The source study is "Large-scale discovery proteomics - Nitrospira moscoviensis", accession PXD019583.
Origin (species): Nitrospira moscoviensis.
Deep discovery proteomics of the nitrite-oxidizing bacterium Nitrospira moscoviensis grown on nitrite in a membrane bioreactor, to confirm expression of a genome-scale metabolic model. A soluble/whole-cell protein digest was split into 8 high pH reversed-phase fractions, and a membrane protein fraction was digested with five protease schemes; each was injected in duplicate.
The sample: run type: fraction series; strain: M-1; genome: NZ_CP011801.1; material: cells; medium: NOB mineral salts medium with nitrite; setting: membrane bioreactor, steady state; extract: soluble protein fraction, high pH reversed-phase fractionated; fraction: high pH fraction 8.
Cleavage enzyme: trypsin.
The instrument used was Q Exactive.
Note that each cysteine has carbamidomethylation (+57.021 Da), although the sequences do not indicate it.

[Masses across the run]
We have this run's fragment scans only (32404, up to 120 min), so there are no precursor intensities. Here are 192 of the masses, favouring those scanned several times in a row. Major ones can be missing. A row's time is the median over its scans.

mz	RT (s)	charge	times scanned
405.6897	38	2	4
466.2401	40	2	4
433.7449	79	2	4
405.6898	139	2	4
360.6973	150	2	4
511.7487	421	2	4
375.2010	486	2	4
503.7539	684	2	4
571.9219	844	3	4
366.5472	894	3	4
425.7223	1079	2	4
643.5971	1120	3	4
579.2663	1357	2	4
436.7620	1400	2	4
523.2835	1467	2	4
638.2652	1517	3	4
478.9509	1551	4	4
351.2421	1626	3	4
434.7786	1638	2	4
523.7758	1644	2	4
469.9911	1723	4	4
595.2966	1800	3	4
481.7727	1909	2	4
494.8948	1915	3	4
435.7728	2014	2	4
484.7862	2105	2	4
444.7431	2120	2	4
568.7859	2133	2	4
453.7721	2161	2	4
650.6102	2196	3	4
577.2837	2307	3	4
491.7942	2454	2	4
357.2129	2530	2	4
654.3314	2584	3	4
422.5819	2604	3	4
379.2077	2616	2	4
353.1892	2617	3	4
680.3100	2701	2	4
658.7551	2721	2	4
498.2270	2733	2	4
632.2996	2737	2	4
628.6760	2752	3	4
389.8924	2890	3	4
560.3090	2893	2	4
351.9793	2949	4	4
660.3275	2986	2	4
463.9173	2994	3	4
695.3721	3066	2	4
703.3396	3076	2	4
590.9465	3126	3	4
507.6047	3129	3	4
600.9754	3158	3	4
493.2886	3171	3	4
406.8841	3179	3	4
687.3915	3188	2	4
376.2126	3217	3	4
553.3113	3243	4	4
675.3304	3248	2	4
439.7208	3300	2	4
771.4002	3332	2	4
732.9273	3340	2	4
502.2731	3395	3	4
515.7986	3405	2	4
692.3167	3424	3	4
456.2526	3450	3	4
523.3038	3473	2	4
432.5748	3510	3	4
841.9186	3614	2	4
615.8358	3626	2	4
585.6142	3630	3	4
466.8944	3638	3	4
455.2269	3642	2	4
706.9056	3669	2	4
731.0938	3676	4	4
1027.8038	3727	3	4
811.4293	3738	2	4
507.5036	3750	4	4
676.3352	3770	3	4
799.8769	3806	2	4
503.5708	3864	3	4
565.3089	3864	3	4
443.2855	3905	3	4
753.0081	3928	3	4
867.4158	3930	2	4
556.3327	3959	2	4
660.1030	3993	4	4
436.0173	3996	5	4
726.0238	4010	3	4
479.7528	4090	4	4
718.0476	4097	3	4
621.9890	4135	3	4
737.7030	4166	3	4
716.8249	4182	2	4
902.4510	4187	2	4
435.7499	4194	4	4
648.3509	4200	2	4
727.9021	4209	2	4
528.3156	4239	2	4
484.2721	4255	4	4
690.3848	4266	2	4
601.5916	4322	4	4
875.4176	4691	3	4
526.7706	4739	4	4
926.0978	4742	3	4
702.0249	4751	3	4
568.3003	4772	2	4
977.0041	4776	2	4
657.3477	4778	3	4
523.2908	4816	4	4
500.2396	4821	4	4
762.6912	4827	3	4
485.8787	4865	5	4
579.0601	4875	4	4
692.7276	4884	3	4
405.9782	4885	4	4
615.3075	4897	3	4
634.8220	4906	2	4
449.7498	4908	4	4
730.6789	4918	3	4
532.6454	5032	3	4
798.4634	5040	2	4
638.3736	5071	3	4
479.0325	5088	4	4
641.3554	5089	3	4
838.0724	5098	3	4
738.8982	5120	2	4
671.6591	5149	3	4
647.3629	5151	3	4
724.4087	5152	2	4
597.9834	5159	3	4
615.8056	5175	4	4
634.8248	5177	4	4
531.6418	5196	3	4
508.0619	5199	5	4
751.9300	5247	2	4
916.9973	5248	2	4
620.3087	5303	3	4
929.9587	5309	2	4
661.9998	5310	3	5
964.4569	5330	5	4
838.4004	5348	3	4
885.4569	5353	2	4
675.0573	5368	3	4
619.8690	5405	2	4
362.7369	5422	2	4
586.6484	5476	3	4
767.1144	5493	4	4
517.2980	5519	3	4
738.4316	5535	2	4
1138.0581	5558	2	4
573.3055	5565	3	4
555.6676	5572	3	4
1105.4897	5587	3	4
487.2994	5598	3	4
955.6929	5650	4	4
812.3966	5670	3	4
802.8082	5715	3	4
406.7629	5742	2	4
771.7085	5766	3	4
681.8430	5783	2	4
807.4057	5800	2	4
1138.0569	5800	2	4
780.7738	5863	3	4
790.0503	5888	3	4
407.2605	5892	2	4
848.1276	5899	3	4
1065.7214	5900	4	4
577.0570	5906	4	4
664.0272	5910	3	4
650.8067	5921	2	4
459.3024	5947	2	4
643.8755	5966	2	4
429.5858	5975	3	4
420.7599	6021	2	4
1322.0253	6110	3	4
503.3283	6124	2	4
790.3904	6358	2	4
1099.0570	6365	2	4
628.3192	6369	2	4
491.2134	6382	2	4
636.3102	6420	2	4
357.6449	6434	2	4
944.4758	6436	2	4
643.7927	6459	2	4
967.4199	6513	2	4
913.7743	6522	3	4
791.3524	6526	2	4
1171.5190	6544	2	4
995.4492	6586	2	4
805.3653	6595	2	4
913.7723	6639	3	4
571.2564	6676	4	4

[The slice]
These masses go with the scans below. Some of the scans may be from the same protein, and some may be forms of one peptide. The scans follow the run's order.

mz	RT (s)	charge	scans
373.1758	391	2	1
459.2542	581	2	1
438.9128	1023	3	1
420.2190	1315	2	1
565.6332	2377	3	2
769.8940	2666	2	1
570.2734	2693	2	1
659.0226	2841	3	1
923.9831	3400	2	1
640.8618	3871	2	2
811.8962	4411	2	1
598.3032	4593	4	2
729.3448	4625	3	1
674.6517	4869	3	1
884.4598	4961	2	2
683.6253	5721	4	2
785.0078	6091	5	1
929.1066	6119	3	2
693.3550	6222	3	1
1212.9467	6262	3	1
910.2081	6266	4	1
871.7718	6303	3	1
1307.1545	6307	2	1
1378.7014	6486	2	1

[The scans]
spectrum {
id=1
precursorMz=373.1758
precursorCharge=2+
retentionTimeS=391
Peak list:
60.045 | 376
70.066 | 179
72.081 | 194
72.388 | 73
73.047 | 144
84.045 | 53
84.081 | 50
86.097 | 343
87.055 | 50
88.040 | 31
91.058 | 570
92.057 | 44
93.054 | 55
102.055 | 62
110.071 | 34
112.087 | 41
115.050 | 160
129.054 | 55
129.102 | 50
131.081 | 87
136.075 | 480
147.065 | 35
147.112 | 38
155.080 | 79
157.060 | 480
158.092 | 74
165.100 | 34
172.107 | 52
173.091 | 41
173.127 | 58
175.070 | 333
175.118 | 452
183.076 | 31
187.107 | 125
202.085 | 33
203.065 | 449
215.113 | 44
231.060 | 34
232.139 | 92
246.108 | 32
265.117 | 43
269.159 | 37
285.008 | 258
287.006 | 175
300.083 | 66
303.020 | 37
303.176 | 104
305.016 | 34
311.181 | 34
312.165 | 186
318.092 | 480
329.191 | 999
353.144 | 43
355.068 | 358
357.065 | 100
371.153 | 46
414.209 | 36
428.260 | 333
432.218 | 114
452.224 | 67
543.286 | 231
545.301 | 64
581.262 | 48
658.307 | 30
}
Assignment: SDDVPGR (confidence 0.99)
Assigned peaks: 60.045 (a1), 70.066 (Imm-P), 72.081 (Imm-V), 88.040 (Imm-D), 112.087 (Imm-R-NH3), 155.080 (int. PG), 158.092 (y1-NH3), 175.070 (a2), 175.118 (y1), 203.065 (b2), 215.113 (y2-NH3), 231.060 (int. DD), 232.139 (y2), 300.083 (b3-H2O), 311.181 (y3-H2O), 312.165 (y3-NH3), 318.092 (b3), 329.191 (y3), 428.260 (y4), 543.286 (y5), 658.307 (y6)

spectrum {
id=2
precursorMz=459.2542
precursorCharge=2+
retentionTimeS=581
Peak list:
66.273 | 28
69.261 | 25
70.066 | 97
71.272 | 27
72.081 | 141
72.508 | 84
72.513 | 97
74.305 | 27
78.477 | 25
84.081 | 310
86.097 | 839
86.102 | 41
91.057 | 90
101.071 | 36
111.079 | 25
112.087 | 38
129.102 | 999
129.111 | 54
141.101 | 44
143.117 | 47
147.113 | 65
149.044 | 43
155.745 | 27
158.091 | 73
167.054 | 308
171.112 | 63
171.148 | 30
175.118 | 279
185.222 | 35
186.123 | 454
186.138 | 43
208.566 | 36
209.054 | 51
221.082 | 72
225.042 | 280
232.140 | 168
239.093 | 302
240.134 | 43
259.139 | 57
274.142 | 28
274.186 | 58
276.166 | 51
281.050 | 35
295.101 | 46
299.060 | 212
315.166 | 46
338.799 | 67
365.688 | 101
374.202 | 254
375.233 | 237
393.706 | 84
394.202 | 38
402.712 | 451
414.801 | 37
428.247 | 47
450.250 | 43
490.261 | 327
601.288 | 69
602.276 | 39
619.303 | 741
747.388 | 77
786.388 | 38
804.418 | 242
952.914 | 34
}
Assignment: LGKEDVTR (confidence 0.99)
Assigned peaks: 72.081 (Imm-V), 84.081 (Imm-K-NH3), 86.097 (Imm-L/I), 112.087 (Imm-R-NH3), 129.111 (Imm-R), 143.117 (a2), 158.091 (y1-NH3), 171.112 (b2), 175.118 (y1), 186.123 (int. GK), 259.139 (y2-NH3), 276.166 (y2), 315.166 (int. GKE), 365.688 (y6-NH3^2+), 374.202 (y6^2+), 375.233 (y3), 393.706 (y7-H2O^2+), 394.202 (y7-NH3^2+), 402.712 (y7^2+), 428.247 (b4), 450.250 (prec-H2O^2+), 490.261 (y4), 601.288 (y5-H2O), 602.276 (y5-NH3), 619.303 (y5), 804.418 (y7)

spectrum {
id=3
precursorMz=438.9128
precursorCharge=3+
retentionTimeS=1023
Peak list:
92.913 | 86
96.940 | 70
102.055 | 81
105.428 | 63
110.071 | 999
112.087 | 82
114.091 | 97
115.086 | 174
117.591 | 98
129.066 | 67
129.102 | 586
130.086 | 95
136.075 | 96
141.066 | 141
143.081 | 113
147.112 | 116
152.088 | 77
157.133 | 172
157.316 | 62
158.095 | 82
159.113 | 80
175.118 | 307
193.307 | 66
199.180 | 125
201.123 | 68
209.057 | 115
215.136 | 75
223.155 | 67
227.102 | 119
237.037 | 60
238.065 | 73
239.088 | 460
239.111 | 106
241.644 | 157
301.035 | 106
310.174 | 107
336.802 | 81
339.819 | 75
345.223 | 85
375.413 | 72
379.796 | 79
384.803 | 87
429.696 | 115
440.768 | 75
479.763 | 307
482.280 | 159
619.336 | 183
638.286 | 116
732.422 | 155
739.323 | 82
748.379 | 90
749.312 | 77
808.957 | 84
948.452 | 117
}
Assignment: KLDPEIHHGLR (confidence 0.99)
Assigned peaks: 102.055 (Imm-E), 110.071 (Imm-H), 112.087 (Imm-R-NH3), 175.118 (y1), 241.644 (y4^2+), 310.174 (y5^2+), 345.223 (y3), 479.763 (y8^2+), 482.280 (y4), 619.336 (y5), 732.422 (y6)

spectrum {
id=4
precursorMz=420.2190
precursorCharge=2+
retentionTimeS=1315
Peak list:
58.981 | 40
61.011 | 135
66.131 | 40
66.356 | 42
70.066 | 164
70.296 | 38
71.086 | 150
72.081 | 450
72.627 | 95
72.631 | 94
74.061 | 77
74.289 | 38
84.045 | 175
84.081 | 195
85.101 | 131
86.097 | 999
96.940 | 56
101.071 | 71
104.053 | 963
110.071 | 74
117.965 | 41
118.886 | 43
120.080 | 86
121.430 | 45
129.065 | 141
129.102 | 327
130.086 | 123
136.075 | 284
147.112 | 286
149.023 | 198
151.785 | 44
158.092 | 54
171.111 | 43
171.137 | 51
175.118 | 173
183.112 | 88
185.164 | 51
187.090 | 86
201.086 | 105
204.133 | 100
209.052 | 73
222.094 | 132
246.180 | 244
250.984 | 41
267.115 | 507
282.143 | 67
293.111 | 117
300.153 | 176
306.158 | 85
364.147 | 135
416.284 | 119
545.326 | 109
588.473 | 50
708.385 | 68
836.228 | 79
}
Assignment: MYEAVVK (confidence 0.99)
Assigned peaks: 72.081 (Imm-V), 84.045 (Imm-E-H2O), 84.081 (Imm-K-NH3), 104.053 (Imm-M), 129.102 (y1-H2O), 130.086 (y1-NH3), 136.075 (Imm-Y), 147.112 (y1), 246.180 (y2), 267.115 (a2), 282.143 (int. EAV-H2O), 300.153 (int. EAV), 364.147 (int. YEA), 416.284 (y4), 545.326 (y5), 708.385 (y6)

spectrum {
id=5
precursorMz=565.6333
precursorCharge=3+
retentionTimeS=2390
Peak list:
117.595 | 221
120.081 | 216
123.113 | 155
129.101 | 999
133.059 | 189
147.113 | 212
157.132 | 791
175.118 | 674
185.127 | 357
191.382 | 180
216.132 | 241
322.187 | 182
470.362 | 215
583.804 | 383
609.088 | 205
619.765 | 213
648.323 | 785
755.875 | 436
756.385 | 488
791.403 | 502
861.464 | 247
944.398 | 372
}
Assignment: IASKEEAMVEIYRR (confidence 0.90)
Assigned peaks: 157.132 (a2), 175.118 (y1), 185.127 (b2), 216.132 (int. SK), 583.804 (y9^2+), 648.323 (y10^2+), 755.875 (y12^2+), 791.403 (y13^2+)

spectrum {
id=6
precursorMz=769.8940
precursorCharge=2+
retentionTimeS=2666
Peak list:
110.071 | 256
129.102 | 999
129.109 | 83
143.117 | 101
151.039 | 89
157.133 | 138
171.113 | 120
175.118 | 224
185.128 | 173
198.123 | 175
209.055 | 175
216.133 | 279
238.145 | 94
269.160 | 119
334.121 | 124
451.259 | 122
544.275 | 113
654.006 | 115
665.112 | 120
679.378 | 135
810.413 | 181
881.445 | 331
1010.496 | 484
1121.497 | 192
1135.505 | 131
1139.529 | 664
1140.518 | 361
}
Assignment: IASKEEAMVEIYR (confidence 0.99)
Assigned peaks: 157.133 (a2), 175.118 (y1), 185.128 (b2), 198.123 (int. SK-H2O), 216.133 (int. SK), 451.259 (y3), 679.378 (y5), 810.413 (y6), 881.445 (y7), 1010.496 (y8), 1139.529 (y9)

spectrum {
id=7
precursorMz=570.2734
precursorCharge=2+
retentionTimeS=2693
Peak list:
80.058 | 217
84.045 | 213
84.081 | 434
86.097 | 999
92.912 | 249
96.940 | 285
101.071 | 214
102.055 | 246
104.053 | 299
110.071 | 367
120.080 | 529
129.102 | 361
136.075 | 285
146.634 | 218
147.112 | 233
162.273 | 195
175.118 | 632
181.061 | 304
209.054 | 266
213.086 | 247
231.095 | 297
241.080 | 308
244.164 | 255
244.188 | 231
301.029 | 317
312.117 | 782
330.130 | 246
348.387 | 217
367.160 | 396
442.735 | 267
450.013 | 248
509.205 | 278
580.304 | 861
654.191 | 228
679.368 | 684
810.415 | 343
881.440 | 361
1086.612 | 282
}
Against scan 6, the neutral mass is about 399.24 Da lighter. Shared peaks include scan 6's y1, y5, y6 and y7.
Assignment: EEAMVEIYR (confidence 0.99)
Assigned peaks: 84.045 (Imm-E-H2O), 86.097 (Imm-L/I), 102.055 (a1), 104.053 (Imm-M), 136.075 (Imm-Y), 175.118 (y1), 231.095 (a2), 241.080 (b2-H2O), 312.117 (b3-H2O), 330.130 (b3), 580.304 (y4), 679.368 (y5), 810.415 (y6), 881.440 (y7)

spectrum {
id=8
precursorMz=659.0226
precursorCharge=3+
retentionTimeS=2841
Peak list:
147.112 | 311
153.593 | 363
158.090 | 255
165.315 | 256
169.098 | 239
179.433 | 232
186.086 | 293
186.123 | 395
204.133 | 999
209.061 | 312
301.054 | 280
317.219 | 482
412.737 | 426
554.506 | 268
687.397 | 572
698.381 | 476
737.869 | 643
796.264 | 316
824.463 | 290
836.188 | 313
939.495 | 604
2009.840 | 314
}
Assignment: KGQVLGDGPAIDHGELALGK (confidence 0.90)
Assigned peaks: 147.112 (y1), 169.098 (b2-NH3), 186.086 (int. GQ), 186.123 (b2), 204.133 (y2), 317.219 (y3), 412.737 (y8^2+), 687.397 (y7), 698.381 (b7), 737.869 (b15^2+), 824.463 (y8), 939.495 (y9)

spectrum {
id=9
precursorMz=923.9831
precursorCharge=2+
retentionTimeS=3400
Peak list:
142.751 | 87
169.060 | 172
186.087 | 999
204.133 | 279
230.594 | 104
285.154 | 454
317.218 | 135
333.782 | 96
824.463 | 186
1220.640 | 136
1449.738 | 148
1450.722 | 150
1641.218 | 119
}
Against scan 8, this peptide measures about 128.09 Da lighter. Recurring here: that scan's y2, y3 and y8.
Assignment: GQVLGDGPAIDHGELALGK (confidence 0.90)
Assigned peaks: 169.060 (b2-NH3), 186.087 (b2), 204.133 (y2), 285.154 (b3), 317.218 (y3), 824.463 (y8), 1220.640 (y12), 1449.738 (y15)

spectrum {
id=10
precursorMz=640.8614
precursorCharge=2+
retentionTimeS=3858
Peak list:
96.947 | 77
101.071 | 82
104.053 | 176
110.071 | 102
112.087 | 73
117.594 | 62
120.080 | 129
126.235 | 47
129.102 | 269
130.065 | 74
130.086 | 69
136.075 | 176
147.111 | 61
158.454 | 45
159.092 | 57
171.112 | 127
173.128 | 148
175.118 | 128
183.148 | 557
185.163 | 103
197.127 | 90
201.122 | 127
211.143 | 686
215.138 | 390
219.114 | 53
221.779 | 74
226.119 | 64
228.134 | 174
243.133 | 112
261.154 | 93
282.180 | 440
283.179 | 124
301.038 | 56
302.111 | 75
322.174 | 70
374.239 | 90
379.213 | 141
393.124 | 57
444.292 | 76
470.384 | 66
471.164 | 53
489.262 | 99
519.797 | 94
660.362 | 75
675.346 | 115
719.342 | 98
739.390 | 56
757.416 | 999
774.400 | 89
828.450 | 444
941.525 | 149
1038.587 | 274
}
Assignment: EIPLAPSELVGR (confidence 0.99)
Assigned peaks: 112.087 (Imm-R-NH3), 175.118 (y1), 215.138 (a2), 243.133 (b2), 282.180 (int. PLA), 322.174 (b3-H2O), 379.213 (y7^2+), 444.292 (y4), 519.797 (y10^2+), 660.362 (y6), 757.416 (y7), 828.450 (y8), 941.525 (y9), 1038.587 (y10)
Apparently also in the isolation window: LGGM[Oxidation]MVWDLNK (2+), giving 147.111 (y1), 171.112 (b2), 228.134 (b3), 261.154 (y2), 374.239 (y3), 489.262 (y4), 675.346 (y5)

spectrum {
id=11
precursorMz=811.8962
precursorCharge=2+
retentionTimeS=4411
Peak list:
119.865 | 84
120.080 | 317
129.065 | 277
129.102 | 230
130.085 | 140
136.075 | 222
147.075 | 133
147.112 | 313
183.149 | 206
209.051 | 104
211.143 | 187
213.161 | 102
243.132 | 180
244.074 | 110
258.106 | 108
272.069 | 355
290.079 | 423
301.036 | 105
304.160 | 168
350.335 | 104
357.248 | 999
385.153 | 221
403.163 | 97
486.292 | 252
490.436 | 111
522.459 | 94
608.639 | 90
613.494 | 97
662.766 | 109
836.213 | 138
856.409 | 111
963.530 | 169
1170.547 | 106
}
Assignment: ECLEQGMTFAVPLK (confidence 0.90)
Assigned peaks: 120.080 (Imm-F), 129.102 (y1-H2O), 130.085 (y1-NH3), 147.112 (y1), 183.149 (int. PL-CO), 211.143 (int. PL), 243.132 (int. LE), 258.106 (int. EQ), 272.069 (b2-H2O), 290.079 (b2), 357.248 (y3), 385.153 (b3-H2O), 403.163 (b3), 963.530 (y9)

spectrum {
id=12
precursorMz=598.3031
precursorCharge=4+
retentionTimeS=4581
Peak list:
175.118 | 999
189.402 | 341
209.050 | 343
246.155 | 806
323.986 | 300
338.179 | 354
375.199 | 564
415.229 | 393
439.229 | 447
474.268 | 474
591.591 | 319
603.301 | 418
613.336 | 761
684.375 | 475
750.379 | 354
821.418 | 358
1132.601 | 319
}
Assignment: LVREDAFTSIHIEEFEVEAR (confidence 0.90)
Assigned peaks: 175.118 (y1), 246.155 (y2), 375.199 (y3), 439.229 (int. TSIH), 474.268 (y4), 603.301 (y5), 613.336 (b5), 684.375 (b6), 750.379 (y6), 1132.601 (b10)

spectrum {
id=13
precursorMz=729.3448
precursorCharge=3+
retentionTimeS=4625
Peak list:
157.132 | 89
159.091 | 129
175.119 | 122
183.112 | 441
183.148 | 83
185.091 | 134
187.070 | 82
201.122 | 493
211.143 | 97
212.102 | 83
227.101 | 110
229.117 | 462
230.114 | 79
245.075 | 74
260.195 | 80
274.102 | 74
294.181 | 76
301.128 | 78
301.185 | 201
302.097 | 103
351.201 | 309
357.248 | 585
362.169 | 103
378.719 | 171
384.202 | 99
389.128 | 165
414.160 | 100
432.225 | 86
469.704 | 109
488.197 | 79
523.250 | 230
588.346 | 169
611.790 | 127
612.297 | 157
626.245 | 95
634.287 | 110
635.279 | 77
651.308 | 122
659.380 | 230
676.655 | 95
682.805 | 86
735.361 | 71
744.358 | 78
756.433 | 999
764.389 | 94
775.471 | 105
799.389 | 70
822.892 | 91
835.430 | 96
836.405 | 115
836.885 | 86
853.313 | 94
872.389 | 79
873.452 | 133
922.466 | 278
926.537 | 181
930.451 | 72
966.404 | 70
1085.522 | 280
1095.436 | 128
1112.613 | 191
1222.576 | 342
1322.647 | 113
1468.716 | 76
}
Compared with scan 11, the neutral mass is about 563.23 Da heavier. Recurring here: that scan's y3. Shifted by that mass: scan 11's b2 to 853.313 (b6 here), b3 to 966.404 (b7 here).
Assignment: YDERECLEQGMTFAVPLK (confidence 0.90)
Assigned peaks: 260.195 (y2), 357.248 (y3), 775.471 (y7), 853.313 (b6), 966.404 (b7), 1095.436 (b8)
Apparently also in the isolation window: QTSDQTVLQDHEIGHIWGIPAGTLAAR (4+), giving 175.119 (y1), 230.114 (b2), 588.346 (y6), 659.380 (y7), 756.433 (y8), 926.537 (y10), 1112.613 (y11)

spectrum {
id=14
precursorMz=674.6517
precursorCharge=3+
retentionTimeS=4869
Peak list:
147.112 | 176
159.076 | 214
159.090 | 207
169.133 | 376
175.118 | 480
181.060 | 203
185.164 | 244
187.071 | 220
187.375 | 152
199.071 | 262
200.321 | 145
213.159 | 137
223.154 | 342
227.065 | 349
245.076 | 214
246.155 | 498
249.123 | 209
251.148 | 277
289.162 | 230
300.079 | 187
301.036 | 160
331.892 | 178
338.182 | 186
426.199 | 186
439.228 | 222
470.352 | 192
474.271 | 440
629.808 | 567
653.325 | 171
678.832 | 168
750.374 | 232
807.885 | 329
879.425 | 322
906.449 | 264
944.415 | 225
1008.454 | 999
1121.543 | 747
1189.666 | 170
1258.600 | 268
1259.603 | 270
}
Relative to scan 12, the neutral mass is about 368.25 Da lighter. Shared peaks include that scan's y1, y2, y4 and y6.
Assignment: EDAFTSIHIEEFEVEAR (confidence 0.99)
Assigned peaks: 159.076 (int. DA-CO), 175.118 (y1), 187.071 (int. DA), 223.154 (int. IH-CO), 227.065 (b2-H2O), 245.076 (b2), 246.155 (y2), 249.123 (int. FT), 251.148 (int. IH), 338.182 (int. SIH), 439.228 (int. TSIH), 474.271 (y4), 629.808 (y10^2+), 750.374 (y6), 879.425 (y7), 1008.454 (y8), 1121.543 (y9), 1258.600 (y10), 1259.603 (y10 isotope)

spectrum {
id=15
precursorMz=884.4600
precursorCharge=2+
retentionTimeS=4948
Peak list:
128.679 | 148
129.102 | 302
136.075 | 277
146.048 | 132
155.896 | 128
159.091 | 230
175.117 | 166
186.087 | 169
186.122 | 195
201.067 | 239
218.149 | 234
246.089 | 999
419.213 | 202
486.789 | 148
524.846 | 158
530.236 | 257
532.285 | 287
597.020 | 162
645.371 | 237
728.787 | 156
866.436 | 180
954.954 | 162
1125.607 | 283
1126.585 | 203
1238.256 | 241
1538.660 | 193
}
Assignment: MNVGQILETHLGWAAK (confidence 0.90)
Assigned peaks: 129.102 (y1-H2O), 159.091 (Imm-W), 186.087 (int. GQ), 218.149 (y2), 246.089 (b2), 530.236 (b5), 532.285 (y5), 645.371 (y6), 1125.607 (y10)

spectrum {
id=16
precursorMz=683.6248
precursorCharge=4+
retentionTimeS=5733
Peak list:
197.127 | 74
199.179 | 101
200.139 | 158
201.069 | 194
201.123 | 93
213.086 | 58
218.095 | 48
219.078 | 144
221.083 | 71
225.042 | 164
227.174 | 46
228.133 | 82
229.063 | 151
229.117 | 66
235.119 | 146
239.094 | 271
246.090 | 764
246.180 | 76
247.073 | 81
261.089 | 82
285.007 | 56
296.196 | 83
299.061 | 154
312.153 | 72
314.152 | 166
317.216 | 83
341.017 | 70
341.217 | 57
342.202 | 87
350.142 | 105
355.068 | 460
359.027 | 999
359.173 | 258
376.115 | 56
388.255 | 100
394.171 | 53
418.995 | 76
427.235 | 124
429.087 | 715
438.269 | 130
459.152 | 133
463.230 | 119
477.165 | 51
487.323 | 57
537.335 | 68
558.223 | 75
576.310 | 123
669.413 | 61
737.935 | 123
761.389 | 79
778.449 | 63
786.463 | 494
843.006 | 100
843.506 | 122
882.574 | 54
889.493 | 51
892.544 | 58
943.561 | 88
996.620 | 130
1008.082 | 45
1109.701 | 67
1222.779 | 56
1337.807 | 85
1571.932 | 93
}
Assignment: MNLLDMETVLPHDLINAKPVVAAVK (confidence 0.99)
Assigned peaks: 218.095 (a2), 229.063 (b2-NH3), 246.090 (b2), 246.180 (y2), 296.196 (int. PVV), 317.216 (y3), 341.217 (int. NLL), 342.202 (int. LLD), 350.142 (int. PHD), 359.173 (b3), 376.115 (int. DME), 388.255 (y4), 438.269 (int. PVVAA), 463.230 (int. LPHD), 477.165 (int. DMET), 487.323 (y5), 537.335 (int. PVVAAV), 576.310 (int. PHDLI), 669.413 (y13^2+), 737.935 (y14^2+), 786.463 (y15^2+), 843.006 (y16^2+), 843.506 (y16^2+ isotope), 882.574 (y9), 892.544 (y17^2+), 996.620 (y10), 1109.701 (y11), 1222.779 (y12), 1337.807 (y13), 1571.932 (y15)

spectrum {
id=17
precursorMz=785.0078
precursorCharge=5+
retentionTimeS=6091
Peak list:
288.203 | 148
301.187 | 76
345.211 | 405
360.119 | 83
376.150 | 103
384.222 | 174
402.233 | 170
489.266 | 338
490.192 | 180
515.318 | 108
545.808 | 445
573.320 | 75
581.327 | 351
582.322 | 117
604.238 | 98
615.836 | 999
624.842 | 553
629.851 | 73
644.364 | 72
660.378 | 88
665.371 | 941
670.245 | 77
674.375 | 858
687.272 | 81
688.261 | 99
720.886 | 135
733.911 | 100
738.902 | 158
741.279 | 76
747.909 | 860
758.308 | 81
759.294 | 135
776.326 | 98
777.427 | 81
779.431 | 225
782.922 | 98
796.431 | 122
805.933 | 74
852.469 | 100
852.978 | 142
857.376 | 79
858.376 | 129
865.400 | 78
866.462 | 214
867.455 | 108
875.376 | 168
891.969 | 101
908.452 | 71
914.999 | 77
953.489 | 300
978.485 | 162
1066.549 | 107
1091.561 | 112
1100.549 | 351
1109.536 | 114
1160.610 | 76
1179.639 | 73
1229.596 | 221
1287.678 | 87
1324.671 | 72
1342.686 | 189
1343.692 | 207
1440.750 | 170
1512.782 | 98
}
Assignment: RKDHGLQAALASVFPIPDYNNTAVLEFSSYTLGTPK (confidence 0.99)
Assigned peaks: 345.211 (y3), 376.150 (int. PDY), 384.222 (y4-H2O), 402.233 (y4), 489.266 (b9^2+), 490.192 (int. PDYN), 515.318 (y5), 545.808 (b10^2+), 581.327 (b11^2+), 604.238 (int. PDYNN), 615.836 (b12-H2O^2+), 624.842 (b12^2+), 665.371 (b13-H2O^2+), 674.375 (b13^2+), 738.902 (b14-H2O^2+), 747.909 (b14^2+), 779.431 (y7), 796.431 (b15^2+), 852.978 (b16^2+), 866.462 (y8), 953.489 (y9), 1100.549 (y10), 1229.596 (y11), 1324.671 (y12-H2O), 1342.686 (y12), 1343.692 (y12 isotope), 1512.782 (y14)

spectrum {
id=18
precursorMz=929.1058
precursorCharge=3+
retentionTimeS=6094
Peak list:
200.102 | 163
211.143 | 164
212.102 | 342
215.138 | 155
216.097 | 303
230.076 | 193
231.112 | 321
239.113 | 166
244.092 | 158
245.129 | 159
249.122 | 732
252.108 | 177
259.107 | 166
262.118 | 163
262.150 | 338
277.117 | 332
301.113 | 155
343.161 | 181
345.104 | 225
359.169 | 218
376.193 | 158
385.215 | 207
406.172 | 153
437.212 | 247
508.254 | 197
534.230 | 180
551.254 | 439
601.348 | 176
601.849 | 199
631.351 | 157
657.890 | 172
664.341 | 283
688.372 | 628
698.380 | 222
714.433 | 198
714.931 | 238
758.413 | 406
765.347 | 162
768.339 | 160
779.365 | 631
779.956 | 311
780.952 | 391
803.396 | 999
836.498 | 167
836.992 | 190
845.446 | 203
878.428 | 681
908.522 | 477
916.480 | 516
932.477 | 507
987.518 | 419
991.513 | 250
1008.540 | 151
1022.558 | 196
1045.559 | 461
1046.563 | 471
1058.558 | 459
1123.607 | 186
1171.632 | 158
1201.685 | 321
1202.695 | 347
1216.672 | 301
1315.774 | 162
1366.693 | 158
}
Assignment: EFFSSSQLSQFMDQTNPLAEITHK (confidence 0.90)
Assigned peaks: 249.122 (a2), 259.107 (b2-H2O), 277.117 (b2), 385.215 (y3), 406.172 (b3-H2O), 698.380 (y6), 908.522 (y8), 1022.558 (y9), 1123.607 (y10), 1366.693 (y12)
Apparently also in the isolation window: GFGFVEMSSDSEAQAAIAALNGTQLGGR (3+), giving 262.118 (b3), 508.254 (b5), 631.351 (y6), 688.372 (y7), 768.339 (b7)

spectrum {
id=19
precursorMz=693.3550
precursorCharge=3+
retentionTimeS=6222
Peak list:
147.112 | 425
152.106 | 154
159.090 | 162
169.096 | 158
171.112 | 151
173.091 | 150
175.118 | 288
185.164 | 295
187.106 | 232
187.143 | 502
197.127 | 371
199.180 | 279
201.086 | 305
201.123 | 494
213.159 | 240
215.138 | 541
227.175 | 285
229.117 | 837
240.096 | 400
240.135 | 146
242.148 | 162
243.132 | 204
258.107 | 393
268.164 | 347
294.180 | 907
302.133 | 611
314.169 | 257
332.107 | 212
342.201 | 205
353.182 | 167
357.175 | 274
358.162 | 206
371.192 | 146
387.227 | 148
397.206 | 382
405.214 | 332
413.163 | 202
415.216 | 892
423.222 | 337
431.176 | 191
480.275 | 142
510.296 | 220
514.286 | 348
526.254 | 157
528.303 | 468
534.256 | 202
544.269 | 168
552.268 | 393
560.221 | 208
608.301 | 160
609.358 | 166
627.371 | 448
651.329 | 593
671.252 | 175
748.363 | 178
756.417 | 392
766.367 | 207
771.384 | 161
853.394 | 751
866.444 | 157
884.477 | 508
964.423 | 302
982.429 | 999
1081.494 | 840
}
Assignment: LTAEIVEQIVESDVEEFK (confidence 0.99)
Assigned peaks: 147.112 (y1), 173.091 (int. TA), 185.164 (int. IV-CO), 187.143 (a2), 197.127 (b2-H2O), 201.086 (int. AE), 201.123 (int. VE-CO), 213.159 (int. IV), 215.138 (b2), 229.117 (int. VE), 240.096 (int. EQ-H2O), 242.148 (int. QI), 243.132 (int. EI), 258.107 (int. EQ), 268.164 (b3-H2O), 294.180 (y2), 302.133 (int. TAE), 314.169 (int. AEI), 332.107 (int. ESD), 342.201 (int. EIV), 353.182 (int. EQI-H2O), 357.175 (int. VEQ), 358.162 (int. VEE), 371.192 (int. EQI), 397.206 (b4-H2O), 405.214 (y3-H2O), 415.216 (b4), 423.222 (y3), 431.176 (int. VESD), 510.296 (b5-H2O), 528.303 (b5), 534.256 (y4-H2O), 552.268 (y4), 609.358 (b6-H2O), 627.371 (b6), 651.329 (y5), 748.363 (y6-H2O), 756.417 (b7), 766.367 (y6), 853.394 (y7), 884.477 (b8), 964.423 (y8-H2O), 982.429 (y8), 1081.494 (y9)

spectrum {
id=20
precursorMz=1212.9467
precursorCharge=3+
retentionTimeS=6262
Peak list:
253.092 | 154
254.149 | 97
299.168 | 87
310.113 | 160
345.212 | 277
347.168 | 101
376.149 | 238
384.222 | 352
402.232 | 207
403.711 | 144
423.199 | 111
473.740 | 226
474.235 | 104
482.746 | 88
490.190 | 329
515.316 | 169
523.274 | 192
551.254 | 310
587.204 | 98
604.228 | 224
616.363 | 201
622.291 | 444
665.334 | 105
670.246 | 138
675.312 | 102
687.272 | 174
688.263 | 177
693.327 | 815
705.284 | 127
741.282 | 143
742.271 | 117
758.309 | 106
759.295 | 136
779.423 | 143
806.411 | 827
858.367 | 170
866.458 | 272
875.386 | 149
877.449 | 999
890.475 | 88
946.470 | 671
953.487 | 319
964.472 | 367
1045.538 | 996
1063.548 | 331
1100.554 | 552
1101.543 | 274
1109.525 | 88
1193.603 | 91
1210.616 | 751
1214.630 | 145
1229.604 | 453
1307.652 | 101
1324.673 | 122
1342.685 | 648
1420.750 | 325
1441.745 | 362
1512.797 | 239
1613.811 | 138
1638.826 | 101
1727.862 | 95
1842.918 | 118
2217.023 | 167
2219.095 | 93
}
Against scan 17, this peptide measures about 284.18 Da lighter. Shared peaks include that scan's y5, y7, y8, y9, y10, y11, y12 and y14. Moved by the same mass, divided by the ion's charge: that scan's b9^2+ to 347.168 (b7^2+ here), b10^2+ to 403.711 (b8^2+ here), b12^2+ to 482.746 (b10^2+ here).
Assignment: DHGLQAALASVFPIPDYNNTAVLEFSSYTLGTPK (confidence 0.99)
Assigned peaks: 253.092 (b2), 299.168 (int. GLQ), 310.113 (b3), 345.212 (y3), 347.168 (b7^2+), 376.149 (int. PDY), 384.222 (y4-H2O), 402.232 (y4), 403.711 (b8^2+), 423.199 (b4), 473.740 (b10-H2O^2+), 474.235 (b10-NH3^2+), 482.746 (b10^2+), 490.190 (int. PDYN), 515.316 (y5), 523.274 (b11-H2O^2+), 551.254 (b5), 616.363 (y6), 622.291 (b6), 665.334 (a7), 675.312 (b7-H2O), 693.327 (b7), 705.284 (int. PDYNNT), 779.423 (y7), 806.411 (b8), 866.458 (y8), 877.449 (b9), 946.470 (b10-H2O), 953.487 (y9), 964.472 (b10), 1045.538 (b11-H2O), 1063.548 (b11), 1100.554 (y10), 1193.603 (b12-NH3), 1210.616 (b12), 1229.604 (y11), 1307.652 (b13), 1324.673 (y12-H2O), 1342.685 (y12), 1420.750 (b14), 1441.745 (y13), 1512.797 (y14), 1727.862 (y16)

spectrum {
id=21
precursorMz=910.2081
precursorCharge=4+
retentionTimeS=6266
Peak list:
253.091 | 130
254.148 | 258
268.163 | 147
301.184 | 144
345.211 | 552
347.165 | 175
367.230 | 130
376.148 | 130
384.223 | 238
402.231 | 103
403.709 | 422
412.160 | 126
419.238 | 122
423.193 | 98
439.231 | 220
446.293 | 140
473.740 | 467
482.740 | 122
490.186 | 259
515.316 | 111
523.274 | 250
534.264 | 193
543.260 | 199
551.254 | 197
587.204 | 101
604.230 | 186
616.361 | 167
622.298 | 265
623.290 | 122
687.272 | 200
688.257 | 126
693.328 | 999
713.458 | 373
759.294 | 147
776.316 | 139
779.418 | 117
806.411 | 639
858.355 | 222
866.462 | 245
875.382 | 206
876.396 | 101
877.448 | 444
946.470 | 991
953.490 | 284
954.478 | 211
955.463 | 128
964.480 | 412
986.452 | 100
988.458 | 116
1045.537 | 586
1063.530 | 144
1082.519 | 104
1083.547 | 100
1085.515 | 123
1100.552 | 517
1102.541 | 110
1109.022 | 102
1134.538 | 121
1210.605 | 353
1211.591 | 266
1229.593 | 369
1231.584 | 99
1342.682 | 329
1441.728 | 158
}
Assignment: DHGLQAALASVFPIPDYNNTAVLEFSSYTLGTPK picked at isotope +1 (confidence 0.95)
Assigned peaks: 253.091 (b2), 345.211 (y3), 347.165 (b7^2+), 376.148 (int. PDY), 384.223 (y4-H2O), 402.231 (y4), 403.709 (b8^2+), 423.193 (b4), 439.231 (b9^2+), 473.740 (b10-H2O^2+), 482.740 (b10^2+), 515.316 (y5), 523.274 (b11-H2O^2+), 551.254 (b5), 604.230 (int. PDYNN), 616.361 (y6), 622.298 (b6), 693.328 (b7), 779.418 (y7), 806.411 (b8), 866.462 (y8), 877.448 (b9), 946.470 (b10-H2O), 953.490 (y9), 955.463 (b18^2+), 964.480 (b10), 1045.537 (b11-H2O), 1063.530 (b11), 1100.552 (y10), 1109.022 (y20^2+), 1210.605 (b12), 1211.591 (y11-H2O), 1229.593 (y11), 1342.682 (y12), 1441.728 (y13)

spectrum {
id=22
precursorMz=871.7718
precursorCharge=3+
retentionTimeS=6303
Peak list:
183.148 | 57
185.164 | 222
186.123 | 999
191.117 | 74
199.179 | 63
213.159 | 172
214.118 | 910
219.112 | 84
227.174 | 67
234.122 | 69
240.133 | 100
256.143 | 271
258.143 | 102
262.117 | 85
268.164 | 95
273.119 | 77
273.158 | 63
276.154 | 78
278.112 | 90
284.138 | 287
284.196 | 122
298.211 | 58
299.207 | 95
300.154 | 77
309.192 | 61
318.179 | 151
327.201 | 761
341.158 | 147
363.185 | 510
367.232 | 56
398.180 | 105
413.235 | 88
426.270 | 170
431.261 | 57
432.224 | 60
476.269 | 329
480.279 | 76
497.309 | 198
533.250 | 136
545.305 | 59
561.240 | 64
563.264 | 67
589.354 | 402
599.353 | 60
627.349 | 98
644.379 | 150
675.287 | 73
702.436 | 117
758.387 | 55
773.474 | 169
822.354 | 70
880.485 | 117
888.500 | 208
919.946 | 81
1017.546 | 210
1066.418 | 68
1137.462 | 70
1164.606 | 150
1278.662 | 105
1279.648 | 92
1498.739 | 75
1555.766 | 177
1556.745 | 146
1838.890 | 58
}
Assignment: NVLVAFMPWGGYNFEDAILLSEK (confidence 0.99)
Assigned peaks: 185.164 (int. VL-CO), 186.123 (a2), 191.117 (int. AF-CO), 199.179 (int. IL-CO), 213.159 (int. VL), 214.118 (b2), 219.112 (int. AF), 227.174 (int. IL), 234.122 (int. NF-CO), 256.143 (int. PW-CO), 258.143 (y2-H2O), 262.117 (int. NF), 276.154 (y2), 278.112 (int. YN), 284.138 (int. PW), 284.196 (int. LVA), 298.211 (int. AIL), 299.207 (a3), 300.154 (int. DAI), 309.192 (b3-H2O), 318.179 (int. VAF), 327.201 (b3), 341.158 (int. PWG), 363.185 (y3), 398.180 (int. PWGG), 413.235 (int. DAIL), 426.270 (b4), 431.261 (int. LVAF), 476.269 (y4), 480.279 (b5-NH3), 497.309 (b5), 561.240 (int. PWGGY), 589.354 (y5), 627.349 (b6-NH3), 644.379 (b6), 675.287 (int. PWGGYN), 702.436 (y6), 758.387 (b7-NH3), 773.474 (y7), 888.500 (y8), 919.946 (y16^2+), 1017.546 (y9), 1164.606 (y10), 1278.662 (y11), 1498.739 (y13), 1555.766 (y14), 1838.890 (y16)

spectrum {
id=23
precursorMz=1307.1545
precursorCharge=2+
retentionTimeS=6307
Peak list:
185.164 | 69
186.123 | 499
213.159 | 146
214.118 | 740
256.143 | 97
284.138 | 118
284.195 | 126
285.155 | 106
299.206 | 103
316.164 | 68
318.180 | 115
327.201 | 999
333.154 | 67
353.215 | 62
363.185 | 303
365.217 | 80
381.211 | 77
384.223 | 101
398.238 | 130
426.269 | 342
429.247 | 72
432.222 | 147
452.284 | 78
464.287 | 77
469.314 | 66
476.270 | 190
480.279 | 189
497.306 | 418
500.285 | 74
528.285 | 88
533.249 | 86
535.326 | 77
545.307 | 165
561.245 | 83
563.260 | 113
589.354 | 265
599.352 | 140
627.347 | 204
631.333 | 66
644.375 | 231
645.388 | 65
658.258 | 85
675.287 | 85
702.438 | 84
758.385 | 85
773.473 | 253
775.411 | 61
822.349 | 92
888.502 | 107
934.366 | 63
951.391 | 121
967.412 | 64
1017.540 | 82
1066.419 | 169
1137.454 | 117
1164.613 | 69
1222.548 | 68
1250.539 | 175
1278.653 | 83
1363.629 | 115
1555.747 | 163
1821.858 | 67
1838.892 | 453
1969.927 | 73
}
Same neutral mass as scan 22, in a different charge state and at about the same time. Recurring here: scan 22's y6, y7, y8, y9, y10, y11, y14 and y16.
Assignment: NVLVAFMPWGGYNFEDAILLSEK (confidence 0.99)
Assigned peaks: 185.164 (int. VL-CO), 186.123 (a2), 213.159 (int. VL), 214.118 (b2), 256.143 (int. PW-CO), 284.138 (int. PW), 284.195 (int. LVA), 299.206 (a3), 318.180 (int. VAF), 327.201 (b3), 363.185 (y3), 426.269 (b4), 469.314 (a5), 476.270 (y4), 480.279 (b5-NH3), 497.306 (b5), 561.245 (int. PWGGY), 589.354 (y5), 627.347 (b6-NH3), 644.375 (b6), 675.287 (int. PWGGYN), 702.438 (y6), 758.385 (b7-NH3), 773.473 (y7), 775.411 (b7), 888.502 (y8), 1017.540 (y9), 1164.613 (y10), 1278.653 (y11), 1555.747 (y14), 1821.858 (y16-NH3), 1838.892 (y16), 1969.927 (y17)

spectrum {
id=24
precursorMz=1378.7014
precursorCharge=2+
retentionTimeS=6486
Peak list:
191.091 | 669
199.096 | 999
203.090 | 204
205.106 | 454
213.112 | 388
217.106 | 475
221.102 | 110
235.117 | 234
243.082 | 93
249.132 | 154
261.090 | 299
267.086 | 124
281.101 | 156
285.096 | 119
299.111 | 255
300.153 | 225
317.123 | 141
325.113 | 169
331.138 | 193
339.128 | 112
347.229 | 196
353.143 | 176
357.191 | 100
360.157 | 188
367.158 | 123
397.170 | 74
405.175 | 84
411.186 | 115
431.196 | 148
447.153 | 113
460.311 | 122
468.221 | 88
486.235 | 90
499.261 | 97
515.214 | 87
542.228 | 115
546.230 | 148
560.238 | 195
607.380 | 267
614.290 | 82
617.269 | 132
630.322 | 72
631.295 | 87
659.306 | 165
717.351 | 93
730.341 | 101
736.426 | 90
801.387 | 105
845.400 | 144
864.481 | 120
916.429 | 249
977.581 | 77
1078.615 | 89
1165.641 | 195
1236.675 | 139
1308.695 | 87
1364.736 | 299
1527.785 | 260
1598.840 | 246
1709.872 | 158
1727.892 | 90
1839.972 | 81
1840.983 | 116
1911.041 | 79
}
Assignment: LGEMEVWALQAYGAASTLQEFLTVK picked at isotope +1 (confidence 0.99)
Assigned peaks: 300.153 (b3), 347.229 (y3), 357.191 (int. VWA), 360.157 (int. MEV), 405.175 (int. QEF), 431.196 (b4), 447.153 (int. GEME), 460.311 (y4), 486.235 (int. EVWA), 542.228 (b5-H2O), 560.238 (b5), 607.380 (y5), 659.306 (b6), 736.426 (y6), 845.400 (b7), 864.481 (y7), 916.429 (b8), 977.581 (y8), 1078.615 (y9), 1165.641 (y10), 1236.675 (y11), 1364.736 (y13), 1527.785 (y14), 1598.840 (y15), 1709.872 (y16-NH3), 1839.972 (y17), 1840.983 (y17 isotope), 1911.041 (y18)

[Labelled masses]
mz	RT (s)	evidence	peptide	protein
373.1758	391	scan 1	SDDVPGR	rpoB
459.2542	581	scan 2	LGKEDVTR	rpoB
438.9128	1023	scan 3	KLDPEIHHGLR	rpoB
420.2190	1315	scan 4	MYEAVVK	rpoB
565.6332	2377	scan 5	IASKEEAMVEIYRR	rpoB
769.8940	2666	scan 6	IASKEEAMVEIYR	rpoB
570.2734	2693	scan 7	EEAMVEIYR	rpoB
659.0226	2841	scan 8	KGQVLGDGPAIDHGELALGK	rpoB
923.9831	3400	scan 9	GQVLGDGPAIDHGELALGK	rpoB
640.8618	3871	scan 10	EIPLAPSELVGR	rpoB
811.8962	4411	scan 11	ECLEQGMTFAVPLK	rpoB
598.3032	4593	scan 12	LVREDAFTSIHIEEFEVEAR	rpoB
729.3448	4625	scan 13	YDERECLEQGMTFAVPLK	rpoB
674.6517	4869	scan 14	EDAFTSIHIEEFEVEAR	rpoB
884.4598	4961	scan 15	MNVGQILETHLGWAAK	rpoB
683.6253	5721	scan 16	MNLLDMETVLPHDLINAKPVVAAVK	rpoB
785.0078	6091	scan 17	RKDHGLQAALASVFPIPDYNNTAVLEFSSYTLGTPK	rpoB
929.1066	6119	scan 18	EFFSSSQLSQFMDQTNPLAEITHK	rpoB
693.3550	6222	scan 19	LTAEIVEQIVESDVEEFK	rpoB
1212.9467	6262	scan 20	DHGLQAALASVFPIPDYNNTAVLEFSSYTLGTPK	rpoB
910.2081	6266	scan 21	DHGLQAALASVFPIPDYNNTAVLEFSSYTLGTPK picked at isotope +1	rpoB
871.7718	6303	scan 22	NVLVAFMPWGGYNFEDAILLSEK	rpoB
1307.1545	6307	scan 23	NVLVAFMPWGGYNFEDAILLSEK	rpoB
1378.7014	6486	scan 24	LGEMEVWALQAYGAASTLQEFLTVK picked at isotope +1	rpoB

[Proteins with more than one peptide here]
- Scans 1, 2, 3, 4, 5, 6, 7, 8, 9, 10, 11, 12, 13, 14, 15, 16, 17, 18, 19, 20, 21, 22, 23 and 24: 22 peptides of DNA-directed RNA polymerase subunit beta (rpoB, A0A0K2GAJ6). These scans cover residues 48-101, 246-256, 292-303, 324-341, 363-376, 486-534, 787-849, 853-860, 1135-1150, 1244-1275 and 1278-1284 of its 1318 residues.